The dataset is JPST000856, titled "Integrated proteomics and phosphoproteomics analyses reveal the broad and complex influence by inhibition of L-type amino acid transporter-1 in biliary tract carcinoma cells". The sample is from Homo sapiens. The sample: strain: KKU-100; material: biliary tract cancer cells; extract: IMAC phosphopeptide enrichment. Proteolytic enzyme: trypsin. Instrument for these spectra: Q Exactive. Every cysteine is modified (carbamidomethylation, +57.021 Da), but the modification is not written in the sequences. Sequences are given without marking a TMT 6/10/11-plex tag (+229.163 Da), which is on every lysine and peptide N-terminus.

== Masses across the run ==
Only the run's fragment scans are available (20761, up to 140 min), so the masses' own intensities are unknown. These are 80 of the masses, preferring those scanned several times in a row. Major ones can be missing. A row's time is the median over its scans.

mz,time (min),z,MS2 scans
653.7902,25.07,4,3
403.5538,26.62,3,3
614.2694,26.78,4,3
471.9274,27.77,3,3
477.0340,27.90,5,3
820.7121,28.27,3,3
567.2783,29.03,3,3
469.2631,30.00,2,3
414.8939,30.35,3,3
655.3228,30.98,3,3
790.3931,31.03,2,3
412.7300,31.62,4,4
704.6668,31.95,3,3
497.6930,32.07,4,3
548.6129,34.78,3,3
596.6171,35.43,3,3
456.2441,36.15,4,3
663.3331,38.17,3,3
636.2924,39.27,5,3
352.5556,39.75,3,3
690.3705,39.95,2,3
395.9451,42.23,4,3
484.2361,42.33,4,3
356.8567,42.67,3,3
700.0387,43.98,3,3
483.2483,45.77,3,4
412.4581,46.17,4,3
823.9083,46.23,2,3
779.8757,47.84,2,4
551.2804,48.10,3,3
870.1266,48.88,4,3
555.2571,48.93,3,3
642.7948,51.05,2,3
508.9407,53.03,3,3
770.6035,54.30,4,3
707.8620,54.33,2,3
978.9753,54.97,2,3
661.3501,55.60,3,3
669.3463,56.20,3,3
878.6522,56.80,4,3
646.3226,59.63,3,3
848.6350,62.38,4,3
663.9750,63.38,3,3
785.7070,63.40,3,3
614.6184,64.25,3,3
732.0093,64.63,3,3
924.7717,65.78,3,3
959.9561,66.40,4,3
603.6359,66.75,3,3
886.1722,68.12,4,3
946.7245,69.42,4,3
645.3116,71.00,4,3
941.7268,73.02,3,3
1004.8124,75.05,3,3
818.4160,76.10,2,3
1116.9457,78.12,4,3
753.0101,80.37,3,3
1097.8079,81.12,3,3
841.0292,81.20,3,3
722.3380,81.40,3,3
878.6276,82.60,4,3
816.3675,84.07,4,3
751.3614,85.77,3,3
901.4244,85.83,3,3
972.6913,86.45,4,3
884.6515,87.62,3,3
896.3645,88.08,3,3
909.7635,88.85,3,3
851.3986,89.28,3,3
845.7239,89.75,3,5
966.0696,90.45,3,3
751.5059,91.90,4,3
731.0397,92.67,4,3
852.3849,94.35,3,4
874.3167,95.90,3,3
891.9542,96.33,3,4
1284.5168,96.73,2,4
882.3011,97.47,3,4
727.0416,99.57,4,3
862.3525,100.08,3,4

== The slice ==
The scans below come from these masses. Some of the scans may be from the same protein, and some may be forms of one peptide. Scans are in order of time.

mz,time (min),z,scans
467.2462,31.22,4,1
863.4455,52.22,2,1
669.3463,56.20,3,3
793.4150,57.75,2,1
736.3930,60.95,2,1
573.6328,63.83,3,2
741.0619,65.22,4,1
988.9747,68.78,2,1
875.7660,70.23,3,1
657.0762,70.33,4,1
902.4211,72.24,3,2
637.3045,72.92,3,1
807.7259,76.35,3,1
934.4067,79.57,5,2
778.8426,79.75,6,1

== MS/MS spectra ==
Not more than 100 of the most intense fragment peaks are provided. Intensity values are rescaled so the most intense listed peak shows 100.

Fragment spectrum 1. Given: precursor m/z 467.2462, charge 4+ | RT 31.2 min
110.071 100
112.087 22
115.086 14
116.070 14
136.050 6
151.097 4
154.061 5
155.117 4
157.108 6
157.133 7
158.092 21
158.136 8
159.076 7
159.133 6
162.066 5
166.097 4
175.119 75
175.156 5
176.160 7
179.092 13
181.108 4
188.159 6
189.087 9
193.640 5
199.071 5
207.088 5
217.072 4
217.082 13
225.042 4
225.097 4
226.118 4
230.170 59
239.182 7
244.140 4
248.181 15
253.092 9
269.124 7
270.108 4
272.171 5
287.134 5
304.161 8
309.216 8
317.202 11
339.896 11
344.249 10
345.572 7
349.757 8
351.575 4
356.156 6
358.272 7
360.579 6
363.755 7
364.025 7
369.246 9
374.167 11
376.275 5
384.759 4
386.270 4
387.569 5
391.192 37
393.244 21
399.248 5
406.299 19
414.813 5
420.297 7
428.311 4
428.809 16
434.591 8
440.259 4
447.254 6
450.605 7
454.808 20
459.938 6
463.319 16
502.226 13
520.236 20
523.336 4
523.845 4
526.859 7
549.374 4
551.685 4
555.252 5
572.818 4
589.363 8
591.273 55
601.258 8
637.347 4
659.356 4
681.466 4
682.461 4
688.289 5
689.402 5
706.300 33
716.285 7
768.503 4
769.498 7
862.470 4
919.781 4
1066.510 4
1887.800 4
Annotated peaks:
175.119 → y1
304.161 → y2
391.192 → y3
520.236 → y4
591.273 → y5
706.300 → y6
386.270 → b1
193.640 → b1 2+
428.809 → b3 2+
157.108 → y1-H2O
158.092 → y1-NH3
287.134 → y2-NH3
374.167 → y3-NH3
502.226 → y4-H2O
688.289 → y6-H2O
363.755 → b2-NH3 2+
420.297 → b3-NH3 2+
463.319 → b4-H3PO4 2+
589.363 → b6-H3PO4 2+
689.402 → b8-H3PO4 2+
358.272 → a1
189.087 → int. ES-CO
199.071 → int. ES-H2O
217.082 → int. ES
225.097 → int. HD-CO
253.092 → int. HD
110.071 → H immonium
112.087 → R-NH3 immonium
230.170 → tag ion
Leading candidate: RKLS(+79.97)HDAESER, 99%

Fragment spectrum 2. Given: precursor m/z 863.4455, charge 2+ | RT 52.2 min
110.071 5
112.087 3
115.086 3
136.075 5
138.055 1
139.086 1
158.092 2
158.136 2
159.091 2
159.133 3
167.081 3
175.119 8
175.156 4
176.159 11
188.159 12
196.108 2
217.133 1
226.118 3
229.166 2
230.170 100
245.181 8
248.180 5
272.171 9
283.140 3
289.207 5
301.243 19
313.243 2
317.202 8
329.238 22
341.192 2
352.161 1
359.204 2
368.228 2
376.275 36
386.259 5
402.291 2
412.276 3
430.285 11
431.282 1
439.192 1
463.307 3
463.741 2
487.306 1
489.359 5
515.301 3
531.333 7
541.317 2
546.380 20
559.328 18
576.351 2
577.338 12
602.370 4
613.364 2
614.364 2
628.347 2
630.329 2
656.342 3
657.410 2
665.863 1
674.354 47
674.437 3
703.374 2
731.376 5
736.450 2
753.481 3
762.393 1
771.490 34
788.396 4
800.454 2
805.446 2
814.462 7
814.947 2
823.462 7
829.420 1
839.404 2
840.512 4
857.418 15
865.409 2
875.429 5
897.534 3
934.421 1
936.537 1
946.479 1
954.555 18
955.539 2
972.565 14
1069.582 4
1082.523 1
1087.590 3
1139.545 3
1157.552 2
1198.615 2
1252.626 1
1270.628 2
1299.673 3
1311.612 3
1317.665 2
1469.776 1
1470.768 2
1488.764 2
Annotated peaks:
376.275 → y1
489.359 → y2
546.380 → y3
674.437 → y4
771.490 → y5
972.565 → y8
1087.590 → y9
329.238 → b1
657.410 → y4-NH3
840.512 → y6-H2O
897.534 → y7-H2O
954.555 → y8-H2O
955.539 → y8-NH3
1069.582 → y9-H2O
1198.615 → y10-H2O
1299.673 → y11-H3PO4
412.276 → b2-H3PO4
541.317 → b3-H3PO4
656.342 → b4-H3PO4
857.418 → b7-H3PO4
1082.523 → b9-H3PO4
1139.545 → b10-H3PO4
1252.626 → b11-H3PO4
301.243 → a1
283.140 → int. PQG
230.170 → tag ion
Leading candidate: VT(+79.97)EN(+0.98)GGSPQGIK, 90%

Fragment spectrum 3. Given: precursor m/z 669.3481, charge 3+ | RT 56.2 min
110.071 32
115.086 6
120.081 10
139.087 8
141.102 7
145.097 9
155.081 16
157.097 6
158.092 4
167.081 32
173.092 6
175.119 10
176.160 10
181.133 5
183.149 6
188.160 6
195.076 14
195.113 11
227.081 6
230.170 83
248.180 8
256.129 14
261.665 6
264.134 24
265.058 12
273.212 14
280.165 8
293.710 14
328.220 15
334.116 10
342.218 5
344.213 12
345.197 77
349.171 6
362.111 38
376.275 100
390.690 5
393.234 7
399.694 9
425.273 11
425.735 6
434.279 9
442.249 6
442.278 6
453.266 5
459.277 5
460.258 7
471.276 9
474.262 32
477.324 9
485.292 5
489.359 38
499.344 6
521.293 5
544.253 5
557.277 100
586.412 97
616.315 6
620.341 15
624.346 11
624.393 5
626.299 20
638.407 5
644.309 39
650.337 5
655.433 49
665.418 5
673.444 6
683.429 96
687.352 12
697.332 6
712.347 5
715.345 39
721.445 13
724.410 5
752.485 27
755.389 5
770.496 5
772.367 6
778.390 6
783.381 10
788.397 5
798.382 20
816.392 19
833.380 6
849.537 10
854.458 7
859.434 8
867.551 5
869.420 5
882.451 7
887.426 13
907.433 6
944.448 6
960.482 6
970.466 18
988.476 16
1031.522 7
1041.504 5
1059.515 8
Annotated peaks:
376.275 → y1
489.359 → y2
586.412 → y3
293.710 → y3 2+
673.444 → y4
770.496 → y5
867.551 → y6
434.279 → y6 2+
345.197 → b1
442.249 → b2
557.277 → b3
644.309 → b4
715.345 → b5
655.433 → y4-H2O
328.220 → y4-H2O 2+
752.485 → y5-H2O
849.537 → y6-H2O
425.273 → y6-H2O 2+
626.299 → b4-H2O
697.332 → b5-H2O
798.382 → b6-H3PO4
869.420 → b7-H3PO4
970.466 → b8-H3PO4
1041.504 → b9-H3PO4
616.315 → a4
687.352 → a5
145.097 → int. AT-CO
155.081 → int. AT-H2O
173.092 → int. AT
195.113 → int. PP
230.170 → tag ion
Leading candidate: DPN(+0.98)SAT(+79.97)ATAPPSPLK, 90%

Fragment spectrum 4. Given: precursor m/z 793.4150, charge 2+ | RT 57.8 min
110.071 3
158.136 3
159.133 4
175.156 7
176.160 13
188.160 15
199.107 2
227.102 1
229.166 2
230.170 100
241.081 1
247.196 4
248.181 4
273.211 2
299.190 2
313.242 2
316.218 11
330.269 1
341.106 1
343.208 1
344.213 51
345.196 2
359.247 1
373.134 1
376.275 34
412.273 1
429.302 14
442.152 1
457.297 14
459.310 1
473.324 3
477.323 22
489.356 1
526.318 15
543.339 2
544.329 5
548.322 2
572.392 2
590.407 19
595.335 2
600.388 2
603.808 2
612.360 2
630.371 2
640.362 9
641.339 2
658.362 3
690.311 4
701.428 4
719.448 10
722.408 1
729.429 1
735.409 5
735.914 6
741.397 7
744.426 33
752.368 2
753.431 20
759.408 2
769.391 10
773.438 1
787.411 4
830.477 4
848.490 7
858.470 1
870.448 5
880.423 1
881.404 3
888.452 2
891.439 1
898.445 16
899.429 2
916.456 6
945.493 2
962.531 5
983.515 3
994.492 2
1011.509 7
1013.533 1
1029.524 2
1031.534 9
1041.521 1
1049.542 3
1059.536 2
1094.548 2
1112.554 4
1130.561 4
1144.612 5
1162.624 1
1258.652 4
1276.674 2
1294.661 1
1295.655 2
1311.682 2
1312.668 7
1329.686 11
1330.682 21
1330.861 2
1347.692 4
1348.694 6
Annotated peaks:
376.275 → y1
477.323 → y2
590.407 → y3
719.448 → y4
848.490 → y5
962.531 → y6
344.213 → b1
457.297 → b2
359.247 → y1-NH3
459.310 → y2-H2O
572.392 → y3-H2O
830.477 → y5-H2O
526.318 → b3-H3PO4
640.362 → b4-H3PO4
898.445 → b6-H3PO4
316.218 → a1
429.302 → a2
744.426 → precursor-H3PO4 2+
373.134 → int. NEE
230.170 → tag ion
Leading candidate: NLS(+79.97)NEELTK, 99%

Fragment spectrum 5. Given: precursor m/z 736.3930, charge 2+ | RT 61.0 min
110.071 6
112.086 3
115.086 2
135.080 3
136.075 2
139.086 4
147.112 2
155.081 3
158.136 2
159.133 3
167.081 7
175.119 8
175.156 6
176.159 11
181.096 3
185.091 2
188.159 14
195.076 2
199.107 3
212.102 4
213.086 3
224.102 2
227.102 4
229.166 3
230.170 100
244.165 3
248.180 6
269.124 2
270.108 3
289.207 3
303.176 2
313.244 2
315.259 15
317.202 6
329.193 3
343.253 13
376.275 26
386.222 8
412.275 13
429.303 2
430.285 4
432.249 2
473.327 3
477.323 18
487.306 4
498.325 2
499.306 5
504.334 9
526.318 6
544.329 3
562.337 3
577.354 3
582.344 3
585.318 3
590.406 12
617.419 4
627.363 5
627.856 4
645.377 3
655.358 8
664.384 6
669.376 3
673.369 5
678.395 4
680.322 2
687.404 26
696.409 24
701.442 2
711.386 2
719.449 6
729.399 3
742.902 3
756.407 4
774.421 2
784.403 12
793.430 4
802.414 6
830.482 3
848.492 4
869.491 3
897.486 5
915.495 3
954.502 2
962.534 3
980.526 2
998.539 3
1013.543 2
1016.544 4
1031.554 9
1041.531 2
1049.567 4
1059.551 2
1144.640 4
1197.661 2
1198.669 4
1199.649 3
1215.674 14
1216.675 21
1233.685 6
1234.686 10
Against scan 4, the neutral mass is about 114.04 Da lighter. Recurring here: that scan's y1, y2, y3, y4, y5 and y6. Shifted by that mass: scan 4's b2 to 343.253 (b1 here).
Annotated peaks:
376.275 → y1
477.323 → y2
590.406 → y3
719.449 → y4
848.492 → y5
962.534 → y6
343.253 → b1
701.442 → y4-H2O
830.482 → y5-H2O
1031.554 → y7-H3PO4
412.275 → b2-H3PO4
526.318 → b3-H3PO4
655.358 → b4-H3PO4
784.403 → b5-H3PO4
897.486 → b6-H3PO4
998.539 → b7-H3PO4
315.259 → a1
687.404 → precursor-H3PO4 2+
230.170 → tag ion
Leading candidate: LS(+79.97)NEELTK, 99%

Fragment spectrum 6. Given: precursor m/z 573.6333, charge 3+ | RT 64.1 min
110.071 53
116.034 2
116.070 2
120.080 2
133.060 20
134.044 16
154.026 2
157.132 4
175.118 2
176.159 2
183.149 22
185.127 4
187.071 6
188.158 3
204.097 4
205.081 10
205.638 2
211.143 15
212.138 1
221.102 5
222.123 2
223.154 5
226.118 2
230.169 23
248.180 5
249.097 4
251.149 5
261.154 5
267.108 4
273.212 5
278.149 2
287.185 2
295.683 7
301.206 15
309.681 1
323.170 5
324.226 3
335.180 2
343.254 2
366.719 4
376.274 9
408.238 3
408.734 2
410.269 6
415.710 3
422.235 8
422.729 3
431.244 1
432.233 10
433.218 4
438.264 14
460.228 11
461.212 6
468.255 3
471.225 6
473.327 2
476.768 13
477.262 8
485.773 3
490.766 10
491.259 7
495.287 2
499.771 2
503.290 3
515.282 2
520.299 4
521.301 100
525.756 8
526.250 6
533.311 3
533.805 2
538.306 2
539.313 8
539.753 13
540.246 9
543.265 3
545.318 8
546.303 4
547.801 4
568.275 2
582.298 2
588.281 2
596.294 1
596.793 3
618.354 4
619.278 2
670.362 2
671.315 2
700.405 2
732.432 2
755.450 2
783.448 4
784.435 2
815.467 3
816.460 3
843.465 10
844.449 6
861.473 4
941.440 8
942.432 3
Annotated peaks: none made
Leading candidate: no reliable match

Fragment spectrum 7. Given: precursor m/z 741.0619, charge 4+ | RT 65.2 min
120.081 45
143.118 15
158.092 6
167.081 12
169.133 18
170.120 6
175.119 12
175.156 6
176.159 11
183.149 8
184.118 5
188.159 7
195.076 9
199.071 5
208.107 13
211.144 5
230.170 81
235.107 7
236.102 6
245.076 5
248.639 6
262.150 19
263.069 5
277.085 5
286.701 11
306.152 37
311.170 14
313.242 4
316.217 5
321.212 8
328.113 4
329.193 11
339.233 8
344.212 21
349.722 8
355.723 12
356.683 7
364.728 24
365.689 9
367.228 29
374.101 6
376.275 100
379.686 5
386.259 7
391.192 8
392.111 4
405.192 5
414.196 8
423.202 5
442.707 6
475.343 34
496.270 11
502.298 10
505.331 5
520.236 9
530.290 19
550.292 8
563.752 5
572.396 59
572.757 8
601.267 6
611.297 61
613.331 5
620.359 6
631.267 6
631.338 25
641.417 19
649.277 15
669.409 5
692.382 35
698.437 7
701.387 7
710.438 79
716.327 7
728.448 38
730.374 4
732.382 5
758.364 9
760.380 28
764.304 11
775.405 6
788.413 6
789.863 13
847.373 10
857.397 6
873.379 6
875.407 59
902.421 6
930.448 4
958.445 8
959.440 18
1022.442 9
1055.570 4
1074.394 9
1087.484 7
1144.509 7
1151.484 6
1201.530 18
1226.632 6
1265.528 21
Annotated peaks:
175.119 → y1
262.150 → y2
391.192 → y3
520.236 → y4
649.277 → y5
764.304 → y6
367.228 → b1
184.118 → b1 2+
496.270 → b2
248.639 → b2 2+
611.297 → b3
306.152 → b3 2+
758.364 → b4
379.686 → b4 2+
423.202 → b5 2+
902.421 → b6
959.440 → b7
958.445 → b13 2+
158.092 → y1-NH3
631.267 → y5-H2O
414.196 → b5-H2O 2+
442.707 → b6-H2O 2+
339.233 → a1
730.374 → a4
620.359 → int. DFK
120.081 → F immonium
230.170 → tag ion
Leading candidate: HEDFSGGIDFKGS(+79.97)S(+79.97)DDEEESR, 85% or HEDFS(+79.97)GGIDFKGSS(+79.97)DDEEESR, 5% or HEDFS(+79.97)GGIDFKGS(+79.97)SDDEEESR, 5%
The fragments leave the site open.

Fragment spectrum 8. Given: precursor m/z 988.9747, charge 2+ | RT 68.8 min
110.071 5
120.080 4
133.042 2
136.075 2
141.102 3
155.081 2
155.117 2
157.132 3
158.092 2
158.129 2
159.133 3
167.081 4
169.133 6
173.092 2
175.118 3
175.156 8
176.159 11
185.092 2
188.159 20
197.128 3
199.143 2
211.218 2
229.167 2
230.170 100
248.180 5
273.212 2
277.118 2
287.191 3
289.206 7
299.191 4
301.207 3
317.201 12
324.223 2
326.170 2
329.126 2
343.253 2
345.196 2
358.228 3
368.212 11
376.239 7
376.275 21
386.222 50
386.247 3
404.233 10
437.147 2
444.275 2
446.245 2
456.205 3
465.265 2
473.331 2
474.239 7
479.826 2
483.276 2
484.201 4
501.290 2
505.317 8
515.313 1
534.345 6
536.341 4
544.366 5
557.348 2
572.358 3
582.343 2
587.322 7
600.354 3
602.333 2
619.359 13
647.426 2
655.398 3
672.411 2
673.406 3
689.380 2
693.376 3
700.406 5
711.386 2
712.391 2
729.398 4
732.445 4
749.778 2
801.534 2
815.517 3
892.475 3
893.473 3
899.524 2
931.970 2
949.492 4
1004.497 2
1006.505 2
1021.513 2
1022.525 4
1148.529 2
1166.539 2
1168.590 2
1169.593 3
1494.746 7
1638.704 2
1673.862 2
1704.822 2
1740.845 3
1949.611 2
Annotated peaks:
376.275 → y1
505.317 → y2
619.359 → y3
732.445 → y4
892.475 → y5
1021.513 → y6
1168.590 → y7
317.201 → b1
484.201 → b2
602.333 → y3-NH3
1004.497 → y6-NH3
386.222 → b2-H3PO4
483.276 → b3-H3PO4
582.343 → b4-H3PO4
711.386 → b5-H3PO4
289.206 → a1
456.205 → a2
326.170 → int. PVE
437.147 → int. FEC
120.080 → F immonium
133.042 → C(cam) immonium
230.170 → tag ion
893.473 → y5 iso1
1169.593 → y7 iso1
Leading candidate: SS(+79.97)PVEFECINEK, 98%

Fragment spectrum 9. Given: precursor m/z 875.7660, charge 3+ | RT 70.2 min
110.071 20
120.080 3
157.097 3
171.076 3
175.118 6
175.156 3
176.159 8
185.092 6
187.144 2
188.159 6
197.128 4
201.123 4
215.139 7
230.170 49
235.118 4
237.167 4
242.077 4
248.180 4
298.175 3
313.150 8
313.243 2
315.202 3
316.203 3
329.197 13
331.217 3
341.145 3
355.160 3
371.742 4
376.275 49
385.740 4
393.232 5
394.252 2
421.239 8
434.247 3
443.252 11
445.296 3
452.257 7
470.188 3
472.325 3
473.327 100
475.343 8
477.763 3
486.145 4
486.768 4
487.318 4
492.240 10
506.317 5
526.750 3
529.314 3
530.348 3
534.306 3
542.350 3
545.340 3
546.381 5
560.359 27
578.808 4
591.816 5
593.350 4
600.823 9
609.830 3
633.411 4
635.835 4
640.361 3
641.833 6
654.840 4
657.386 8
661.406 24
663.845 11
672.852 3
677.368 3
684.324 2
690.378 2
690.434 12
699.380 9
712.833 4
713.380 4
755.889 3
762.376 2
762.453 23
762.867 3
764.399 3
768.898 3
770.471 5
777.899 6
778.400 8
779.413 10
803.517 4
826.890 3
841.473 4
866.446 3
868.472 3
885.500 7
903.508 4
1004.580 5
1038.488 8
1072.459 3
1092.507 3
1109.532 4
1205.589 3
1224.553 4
Annotated peaks:
376.275 → y1
473.327 → y2
237.167 → y2 2+
560.359 → y3
661.406 → y4
762.453 → y5
1004.580 → y7
778.400 → y12 2+
331.217 → b1
487.318 → b2
492.240 → b6 2+
542.350 → y3-H2O
657.386 → b4-H3PO4
329.197 → b4-H3PO4 2+
770.471 → b5-H3PO4
385.740 → b5-H3PO4 2+
885.500 → b6-H3PO4
443.252 → b6-H3PO4 2+
486.768 → b7-H3PO4 2+
526.750 → b7-H2O 2+
600.823 → b9-H3PO4 2+
684.324 → b10-H3PO4 2+
712.833 → b11-H3PO4 2+
826.890 → b13-H3PO4 2+
157.097 → int. GV
185.092 → int. SP
187.144 → int. LT-CO
197.128 → int. LT-H2O
201.123 → int. SI
215.139 → int. LT
230.170 → tag ion
Leading candidate: TRTS(+79.97)IDSIDS(+79.97)GVELTTSPK, 60% or TRT(+79.97)SIDSIDS(+79.97)GVELTTSPK, 30%
The fragments leave the site open.

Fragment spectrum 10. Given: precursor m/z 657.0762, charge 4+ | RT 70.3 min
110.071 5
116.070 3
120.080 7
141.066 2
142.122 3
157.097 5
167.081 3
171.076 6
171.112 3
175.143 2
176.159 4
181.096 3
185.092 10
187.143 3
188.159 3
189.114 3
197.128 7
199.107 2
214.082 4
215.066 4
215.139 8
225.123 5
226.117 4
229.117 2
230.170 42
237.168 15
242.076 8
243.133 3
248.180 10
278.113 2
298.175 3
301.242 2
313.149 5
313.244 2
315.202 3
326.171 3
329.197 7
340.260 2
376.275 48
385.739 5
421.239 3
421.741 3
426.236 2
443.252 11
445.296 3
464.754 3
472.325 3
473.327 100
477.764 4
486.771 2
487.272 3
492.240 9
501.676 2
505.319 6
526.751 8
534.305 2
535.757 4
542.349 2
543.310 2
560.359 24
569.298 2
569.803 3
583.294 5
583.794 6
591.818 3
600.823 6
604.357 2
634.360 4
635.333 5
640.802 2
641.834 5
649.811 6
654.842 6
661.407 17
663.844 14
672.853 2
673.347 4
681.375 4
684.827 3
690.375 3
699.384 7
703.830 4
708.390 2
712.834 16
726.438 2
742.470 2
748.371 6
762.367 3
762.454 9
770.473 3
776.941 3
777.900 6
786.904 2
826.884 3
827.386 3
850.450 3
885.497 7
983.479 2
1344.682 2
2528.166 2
Annotated peaks:
376.275 → y1
473.327 → y2
237.168 → y2 2+
560.359 → y3
661.407 → y4
762.454 → y5
983.479 → b6
492.240 → b6 2+
535.757 → b7 2+
649.811 → b9 2+
542.349 → y3-H2O
329.197 → b4-H3PO4 2+
770.473 → b5-H3PO4
385.739 → b5-H3PO4 2+
885.497 → b6-H3PO4
443.252 → b6-H3PO4 2+
486.771 → b7-H3PO4 2+
526.751 → b7-H2O 2+
543.310 → b8-H3PO4 2+
583.294 → b8-H2O 2+
600.823 → b9-H3PO4 2+
640.802 → b9-H2O 2+
712.834 → b11-H3PO4 2+
762.367 → b12-H3PO4 2+
826.884 → b13-H3PO4 2+
157.097 → int. GV
167.081 → int. SP-H2O
185.092 → int. SP
187.143 → int. LT-CO
197.128 → int. LT-H2O
215.139 → int. LT
225.123 → int. EL-H2O
229.117 → int. ID
243.133 → int. EL
230.170 → tag ion
583.794 → b8-H2O 2+ iso1
827.386 → b13-H3PO4 2+ iso1
Leading candidate: TRTS(+79.97)IDSIDS(+79.97)GVELTTSPK, 35% or T(+79.97)RTSIDSIDS(+79.97)GVELTTSPK, 30% or TRT(+79.97)SIDSIDS(+79.97)GVELTTSPK, 30%
The fragments leave the site open.

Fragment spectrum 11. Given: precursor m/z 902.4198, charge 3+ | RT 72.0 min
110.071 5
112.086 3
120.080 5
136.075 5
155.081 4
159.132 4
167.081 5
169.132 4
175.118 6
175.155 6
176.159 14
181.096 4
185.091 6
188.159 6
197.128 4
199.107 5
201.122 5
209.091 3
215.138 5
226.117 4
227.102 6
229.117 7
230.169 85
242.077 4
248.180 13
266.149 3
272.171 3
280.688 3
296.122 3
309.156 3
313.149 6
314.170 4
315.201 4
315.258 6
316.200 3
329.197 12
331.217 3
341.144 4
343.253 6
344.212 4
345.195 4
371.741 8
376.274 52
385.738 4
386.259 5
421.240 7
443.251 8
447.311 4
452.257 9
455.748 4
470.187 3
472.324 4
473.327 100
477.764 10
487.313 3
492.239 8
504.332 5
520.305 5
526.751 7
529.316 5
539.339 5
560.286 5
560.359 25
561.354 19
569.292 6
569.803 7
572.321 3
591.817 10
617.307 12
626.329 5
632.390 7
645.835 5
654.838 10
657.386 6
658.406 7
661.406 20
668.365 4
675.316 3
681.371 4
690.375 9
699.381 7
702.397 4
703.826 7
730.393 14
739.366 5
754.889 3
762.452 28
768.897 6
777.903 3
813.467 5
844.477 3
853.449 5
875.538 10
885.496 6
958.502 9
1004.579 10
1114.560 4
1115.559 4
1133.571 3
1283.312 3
Annotated peaks:
376.274 → y1
473.327 → y2
560.359 → y3
661.406 → y4
762.452 → y5
875.538 → y6
1004.579 → y7
331.217 → b1
487.313 → b2
492.239 → b6 2+
272.171 → y3-NH3 2+
572.321 → y9-NH3 2+
657.386 → b4-H3PO4
329.197 → b4-H3PO4 2+
385.738 → b5-H3PO4 2+
885.496 → b6-H3PO4
443.251 → b6-H3PO4 2+
526.751 → b7-H3PO4 2+
112.086 → R-NH3 immonium
230.169 → tag ion
Leading candidate: TRTS(+79.97)IDS(+79.97)IDS(+79.97)GVELTTSPK, 60% or TRT(+79.97)SIDS(+79.97)IDS(+79.97)GVELTTSPK, 35%
The fragments leave the site open.

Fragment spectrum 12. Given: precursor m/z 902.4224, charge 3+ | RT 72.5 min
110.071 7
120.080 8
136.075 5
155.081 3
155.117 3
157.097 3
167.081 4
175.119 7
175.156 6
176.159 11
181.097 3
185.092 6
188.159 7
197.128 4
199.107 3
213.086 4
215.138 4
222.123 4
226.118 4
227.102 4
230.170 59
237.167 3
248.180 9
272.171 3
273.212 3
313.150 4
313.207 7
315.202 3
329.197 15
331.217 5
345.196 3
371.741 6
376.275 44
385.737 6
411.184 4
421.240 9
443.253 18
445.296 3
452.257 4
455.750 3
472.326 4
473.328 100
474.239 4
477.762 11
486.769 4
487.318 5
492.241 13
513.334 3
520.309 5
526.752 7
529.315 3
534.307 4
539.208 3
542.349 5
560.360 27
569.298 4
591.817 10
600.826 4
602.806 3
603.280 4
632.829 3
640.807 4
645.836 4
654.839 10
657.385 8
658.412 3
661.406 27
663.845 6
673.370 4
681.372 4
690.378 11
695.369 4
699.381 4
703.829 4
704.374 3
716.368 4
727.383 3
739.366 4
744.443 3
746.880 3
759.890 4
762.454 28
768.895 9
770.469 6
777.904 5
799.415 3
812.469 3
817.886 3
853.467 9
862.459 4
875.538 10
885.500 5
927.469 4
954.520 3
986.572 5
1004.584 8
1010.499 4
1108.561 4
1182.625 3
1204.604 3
Annotated peaks:
376.275 → y1
473.328 → y2
237.167 → y2 2+
560.360 → y3
661.406 → y4
762.454 → y5
875.538 → y6
1004.584 → y7
331.217 → b1
487.318 → b2
492.241 → b6 2+
542.349 → y3-H2O
272.171 → y3-NH3 2+
744.443 → y5-H2O
986.572 → y7-H2O
657.385 → b4-H3PO4
329.197 → b4-H3PO4 2+
770.469 → b5-H3PO4
385.737 → b5-H3PO4 2+
885.500 → b6-H3PO4
443.253 → b6-H3PO4 2+
526.752 → b7-H3PO4 2+
640.807 → b9-H3PO4 2+
157.097 → int. GV
167.081 → int. SP-H2O
185.092 → int. SP
197.128 → int. LT-H2O
215.138 → int. LT
230.170 → tag ion
Leading candidate: TRTS(+79.97)IDS(+79.97)IDS(+79.97)GVELTTSPK, 60% or TRT(+79.97)SIDS(+79.97)IDS(+79.97)GVELTTSPK, 35% or T(+79.97)RTSIDS(+79.97)IDS(+79.97)GVELTTSPK, 5%
The fragments leave the site open.

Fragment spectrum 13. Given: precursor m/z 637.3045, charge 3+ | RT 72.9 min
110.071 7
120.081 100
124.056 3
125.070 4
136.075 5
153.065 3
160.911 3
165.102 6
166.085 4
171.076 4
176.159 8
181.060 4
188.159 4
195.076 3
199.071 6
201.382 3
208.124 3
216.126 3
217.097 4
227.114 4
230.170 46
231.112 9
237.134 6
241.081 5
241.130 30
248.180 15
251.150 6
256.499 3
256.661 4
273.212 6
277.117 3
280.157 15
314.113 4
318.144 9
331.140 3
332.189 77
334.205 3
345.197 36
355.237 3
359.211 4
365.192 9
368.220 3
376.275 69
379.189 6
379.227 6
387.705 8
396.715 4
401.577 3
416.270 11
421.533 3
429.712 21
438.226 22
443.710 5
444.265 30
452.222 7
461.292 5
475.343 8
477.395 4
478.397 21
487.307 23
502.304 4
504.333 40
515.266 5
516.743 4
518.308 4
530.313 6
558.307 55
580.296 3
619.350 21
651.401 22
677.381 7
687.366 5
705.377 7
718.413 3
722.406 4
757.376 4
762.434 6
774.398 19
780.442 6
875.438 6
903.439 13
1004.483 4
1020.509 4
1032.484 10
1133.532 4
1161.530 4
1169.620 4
Annotated peaks:
376.275 → y1
504.333 → y2
651.401 → y3
780.442 → y4
345.197 → b1
444.265 → b2
558.307 → b3
705.377 → b4
487.307 → y2-NH3
762.434 → y4-H2O
1020.509 → y6-H2O
687.366 → b4-H2O
774.398 → b5-H3PO4
903.439 → b6-H3PO4
1032.484 → b7-H3PO4
1161.530 → b8-H3PO4
416.270 → a2
530.313 → a3
677.381 → a4
277.117 → int. EF
120.081 → F immonium
230.170 → tag ion
Leading candidate: DVNFS(+79.97)EEEFQK, 99%

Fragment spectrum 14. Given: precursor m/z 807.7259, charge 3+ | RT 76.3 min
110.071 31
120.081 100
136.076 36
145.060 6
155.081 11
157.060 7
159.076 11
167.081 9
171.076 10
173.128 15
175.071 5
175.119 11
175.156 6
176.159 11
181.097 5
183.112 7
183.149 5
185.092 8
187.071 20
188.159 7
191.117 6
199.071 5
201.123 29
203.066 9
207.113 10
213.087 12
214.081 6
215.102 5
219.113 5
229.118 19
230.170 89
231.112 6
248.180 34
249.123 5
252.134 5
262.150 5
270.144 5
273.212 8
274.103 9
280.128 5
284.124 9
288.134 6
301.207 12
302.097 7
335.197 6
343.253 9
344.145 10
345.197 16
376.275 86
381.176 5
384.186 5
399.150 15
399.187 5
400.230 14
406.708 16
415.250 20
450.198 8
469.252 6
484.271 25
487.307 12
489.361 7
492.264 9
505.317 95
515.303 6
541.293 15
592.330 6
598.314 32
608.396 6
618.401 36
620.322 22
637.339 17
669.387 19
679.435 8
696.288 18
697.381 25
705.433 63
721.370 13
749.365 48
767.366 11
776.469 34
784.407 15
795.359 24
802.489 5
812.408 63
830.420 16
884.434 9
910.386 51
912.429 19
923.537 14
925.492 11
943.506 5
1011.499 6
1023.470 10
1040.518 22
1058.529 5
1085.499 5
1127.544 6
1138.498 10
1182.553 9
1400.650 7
Annotated peaks:
376.275 → y1
505.317 → y2
618.401 → y3
705.433 → y4
776.469 → y5
923.537 → y6
301.207 → b1
415.250 → b2
696.288 → b5
795.359 → b6
910.386 → b7
1023.470 → b8
1138.498 → b9
487.307 → y2-H2O
484.271 → b3-H3PO4
541.293 → b4-H3PO4
598.314 → b5-H3PO4
697.381 → b6-H3PO4
812.408 → b7-H3PO4
925.492 → b8-H3PO4
1040.518 → b9-H3PO4
1127.544 → b10-H3PO4
1400.650 → b13-H3PO4
273.212 → a1
767.366 → a6
145.060 → int. SG
157.060 → int. SS-H2O
159.076 → int. AS
173.128 → int. SI-CO
175.071 → int. SS
183.112 → int. SI-H2O
187.071 → int. GE
191.117 → int. FA-CO
201.123 → int. SI
203.066 → int. DS
215.102 → int. VD
219.113 → int. FA
229.118 → int. DL
274.103 → int. SGE
344.145 → int. DLD
120.081 → F immonium
230.170 → tag ion
Leading candidate: ANS(+79.97)GGVDLDSSGEFASIEK, 99%

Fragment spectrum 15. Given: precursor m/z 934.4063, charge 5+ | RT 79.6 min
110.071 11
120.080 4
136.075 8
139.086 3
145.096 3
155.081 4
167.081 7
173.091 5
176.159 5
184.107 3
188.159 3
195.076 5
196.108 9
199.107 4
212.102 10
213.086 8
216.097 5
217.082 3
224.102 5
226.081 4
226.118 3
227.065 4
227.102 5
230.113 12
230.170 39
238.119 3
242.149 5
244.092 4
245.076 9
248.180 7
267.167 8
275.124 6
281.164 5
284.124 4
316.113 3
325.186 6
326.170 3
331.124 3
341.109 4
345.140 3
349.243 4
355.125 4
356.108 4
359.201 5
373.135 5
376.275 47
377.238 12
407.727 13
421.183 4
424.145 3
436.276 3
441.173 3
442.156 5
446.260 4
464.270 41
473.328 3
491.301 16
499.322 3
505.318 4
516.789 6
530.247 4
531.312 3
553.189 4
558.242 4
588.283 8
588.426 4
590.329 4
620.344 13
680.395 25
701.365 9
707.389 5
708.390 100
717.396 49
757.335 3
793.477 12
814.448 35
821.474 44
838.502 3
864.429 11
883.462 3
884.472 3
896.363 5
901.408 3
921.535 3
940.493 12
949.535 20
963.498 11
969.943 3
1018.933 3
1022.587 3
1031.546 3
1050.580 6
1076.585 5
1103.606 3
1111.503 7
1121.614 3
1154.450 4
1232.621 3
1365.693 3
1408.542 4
Annotated peaks:
376.275 → y1
491.301 → y2
620.344 → y3
717.396 → y4
359.201 → y4 2+
814.448 → y5
407.727 → y5 2+
377.238 → b1
464.270 → b2
708.390 → b4
821.474 → b5
949.535 → b6
1050.580 → b7
1121.614 → b8
1365.693 → b10
883.462 → y6-H3PO4
940.493 → y7-H3PO4
1018.933 → y16-H3PO4 2+
446.260 → b2-H2O
1103.606 → b8-H2O
349.243 → a1
436.276 → a2
680.395 → a4
793.477 → a5
921.535 → a6
1022.587 → a7
145.096 → int. TA-CO
155.081 → int. GP
173.091 → int. TA
199.107 → int. PE-CO
212.102 → int. QT-H2O
216.097 → int. NT
217.082 → int. ED-CO
226.118 → int. GAP
227.065 → int. ED-H2O
227.102 → int. PE
230.113 → int. QT
242.149 → int. LQ
244.092 → int. QD
245.076 → int. ED
275.124 → int. HH
284.124 → int. PAD
316.113 → int. AED
331.124 → int. DNT
345.140 → int. TQD
355.125 → int. QDE-H2O
373.135 → int. QDE
421.183 → int. PADH
558.242 → int. PADHH
110.071 → H immonium
120.080 → F immonium
230.170 → tag ion
884.472 → y6-H3PO4 iso1
Leading candidate: FSPFLQTAEDNTQDEVAGAPADHHGPS(+79.97)DEEQGS(+79.97)PPEDK, 60% or FSPFLQTAEDNT(+79.97)QDEVAGAPADHHGPSDEEQGS(+79.97)PPEDK, 30%
The fragments leave the site open.

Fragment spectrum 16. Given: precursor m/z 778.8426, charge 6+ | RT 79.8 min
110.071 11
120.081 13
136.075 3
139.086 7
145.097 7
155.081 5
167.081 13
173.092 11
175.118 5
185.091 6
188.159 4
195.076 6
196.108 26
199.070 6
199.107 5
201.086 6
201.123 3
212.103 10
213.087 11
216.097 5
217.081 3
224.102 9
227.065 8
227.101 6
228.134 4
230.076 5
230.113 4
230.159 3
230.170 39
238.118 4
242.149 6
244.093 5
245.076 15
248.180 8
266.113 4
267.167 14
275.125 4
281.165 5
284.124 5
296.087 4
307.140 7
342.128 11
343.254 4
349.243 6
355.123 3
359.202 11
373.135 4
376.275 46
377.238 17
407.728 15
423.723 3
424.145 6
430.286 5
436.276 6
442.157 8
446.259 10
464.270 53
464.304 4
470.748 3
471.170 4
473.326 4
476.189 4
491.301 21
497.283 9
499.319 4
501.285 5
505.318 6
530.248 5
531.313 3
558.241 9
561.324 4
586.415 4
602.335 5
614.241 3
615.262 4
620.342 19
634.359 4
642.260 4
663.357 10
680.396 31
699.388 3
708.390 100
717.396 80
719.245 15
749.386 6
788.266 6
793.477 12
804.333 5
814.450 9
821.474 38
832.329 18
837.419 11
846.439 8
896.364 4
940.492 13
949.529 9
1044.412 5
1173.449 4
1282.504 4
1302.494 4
Annotated peaks:
376.275 → y1
491.301 → y2
620.342 → y3
717.396 → y4
359.202 → y4 2+
814.450 → y5
407.728 → y5 2+
377.238 → b1
464.270 → b2
561.324 → b3
708.390 → b4
821.474 → b5
949.529 → b6
602.335 → y3-H2O
699.388 → y4-H2O
940.492 → y7-H3PO4
470.748 → y7-H3PO4 2+
446.259 → b2-H2O
349.243 → a1
436.276 → a2
680.396 → a4
793.477 → a5
155.081 → int. GP
167.081 → int. SP-H2O
173.092 → int. AE-CO
185.091 → int. SP
199.107 → int. PE-CO
201.086 → int. AE
212.103 → int. TQ-H2O
216.097 → int. NT
217.081 → int. ED-CO
227.065 → int. ED-H2O
227.101 → int. PE
228.134 → int. VAG
230.076 → int. DN
230.113 → int. TQ
242.149 → int. LQ
244.093 → int. QD
245.076 → int. ED
275.125 → int. HH
284.124 → int. PAD
342.128 → int. PED
355.123 → int. QDE-H2O
373.135 → int. QDE
558.241 → int. PADHH
615.262 → int. PADHHG
110.071 → H immonium
120.081 → F immonium
230.170 → tag ion
Leading candidate: FSPFLQT(+79.97)AEDNTQDEVAGAPADHHGPSDEEQGS(+79.97)PPEDK, 50% or FSPFLQTAEDNTQDEVAGAPADHHGPS(+79.97)DEEQGS(+79.97)PPEDK, 25% or FSPFLQTAEDNT(+79.97)QDEVAGAPADHHGPSDEEQGS(+79.97)PPEDK, 15%
The fragments leave the site open.

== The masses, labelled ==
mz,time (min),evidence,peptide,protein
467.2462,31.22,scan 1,RKLS(+79.97)HDAESER,RREB1
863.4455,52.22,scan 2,VT(+79.97)EN(+0.98)GGSPQGIK,RREB1
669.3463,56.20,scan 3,DPN(+0.98)SAT(+79.97)ATAPPSPLK,RREB1
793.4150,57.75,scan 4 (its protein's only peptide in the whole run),NLS(+79.97)NEELTK,FCHO2 (rests on one peptide)
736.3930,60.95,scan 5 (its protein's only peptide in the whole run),LS(+79.97)NEELTK,FCHO2 (rests on one peptide)
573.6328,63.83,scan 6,unknown,-
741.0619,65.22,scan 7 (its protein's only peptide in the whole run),HEDFSGGIDFKGS(+79.97)S(+79.97)DDEEESR (site uncertain),ATAD5 (rests on one peptide)
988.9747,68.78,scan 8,SS(+79.97)PVEFECINEK,CPNE3
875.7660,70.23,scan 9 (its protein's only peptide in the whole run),TRTS(+79.97)IDSIDS(+79.97)GVELTTSPK (site uncertain),SLC16A6 (rests on one peptide)
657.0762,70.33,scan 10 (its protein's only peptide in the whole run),TRTS(+79.97)IDSIDS(+79.97)GVELTTSPK (site uncertain),SLC16A6 (rests on one peptide)
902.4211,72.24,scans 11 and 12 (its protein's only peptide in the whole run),TRTS(+79.97)IDS(+79.97)IDS(+79.97)GVELTTSPK (site uncertain),SLC16A6 (rests on one peptide)
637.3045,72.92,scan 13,DVNFS(+79.97)EEEFQK,RILPL1
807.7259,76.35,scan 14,ANS(+79.97)GGVDLDSSGEFASIEK,RREB1
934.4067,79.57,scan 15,FSPFLQTAEDNTQDEVAGAPADHHGPS(+79.97)DEEQGS(+79.97)PPEDK (site uncertain),RREB1
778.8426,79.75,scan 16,FSPFLQT(+79.97)AEDNTQDEVAGAPADHHGPSDEEQGS(+79.97)PPEDK (site uncertain),RREB1

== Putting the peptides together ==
- Scans 1, 2, 3, 14, 15 and 16: 5 peptides of Ras-responsive element-binding protein 1 (RREB1, Q92766). These scans cover residues 30-41, 150-164, 172-182, 1165-1183 and 1193-1230 of its 1687 residues.
- Scans 4 and 5: 2 peptides of F-BAR domain only protein 2 (FCHO2, Q0JRZ9). These scans cover residues 401-409 of its 810 residues.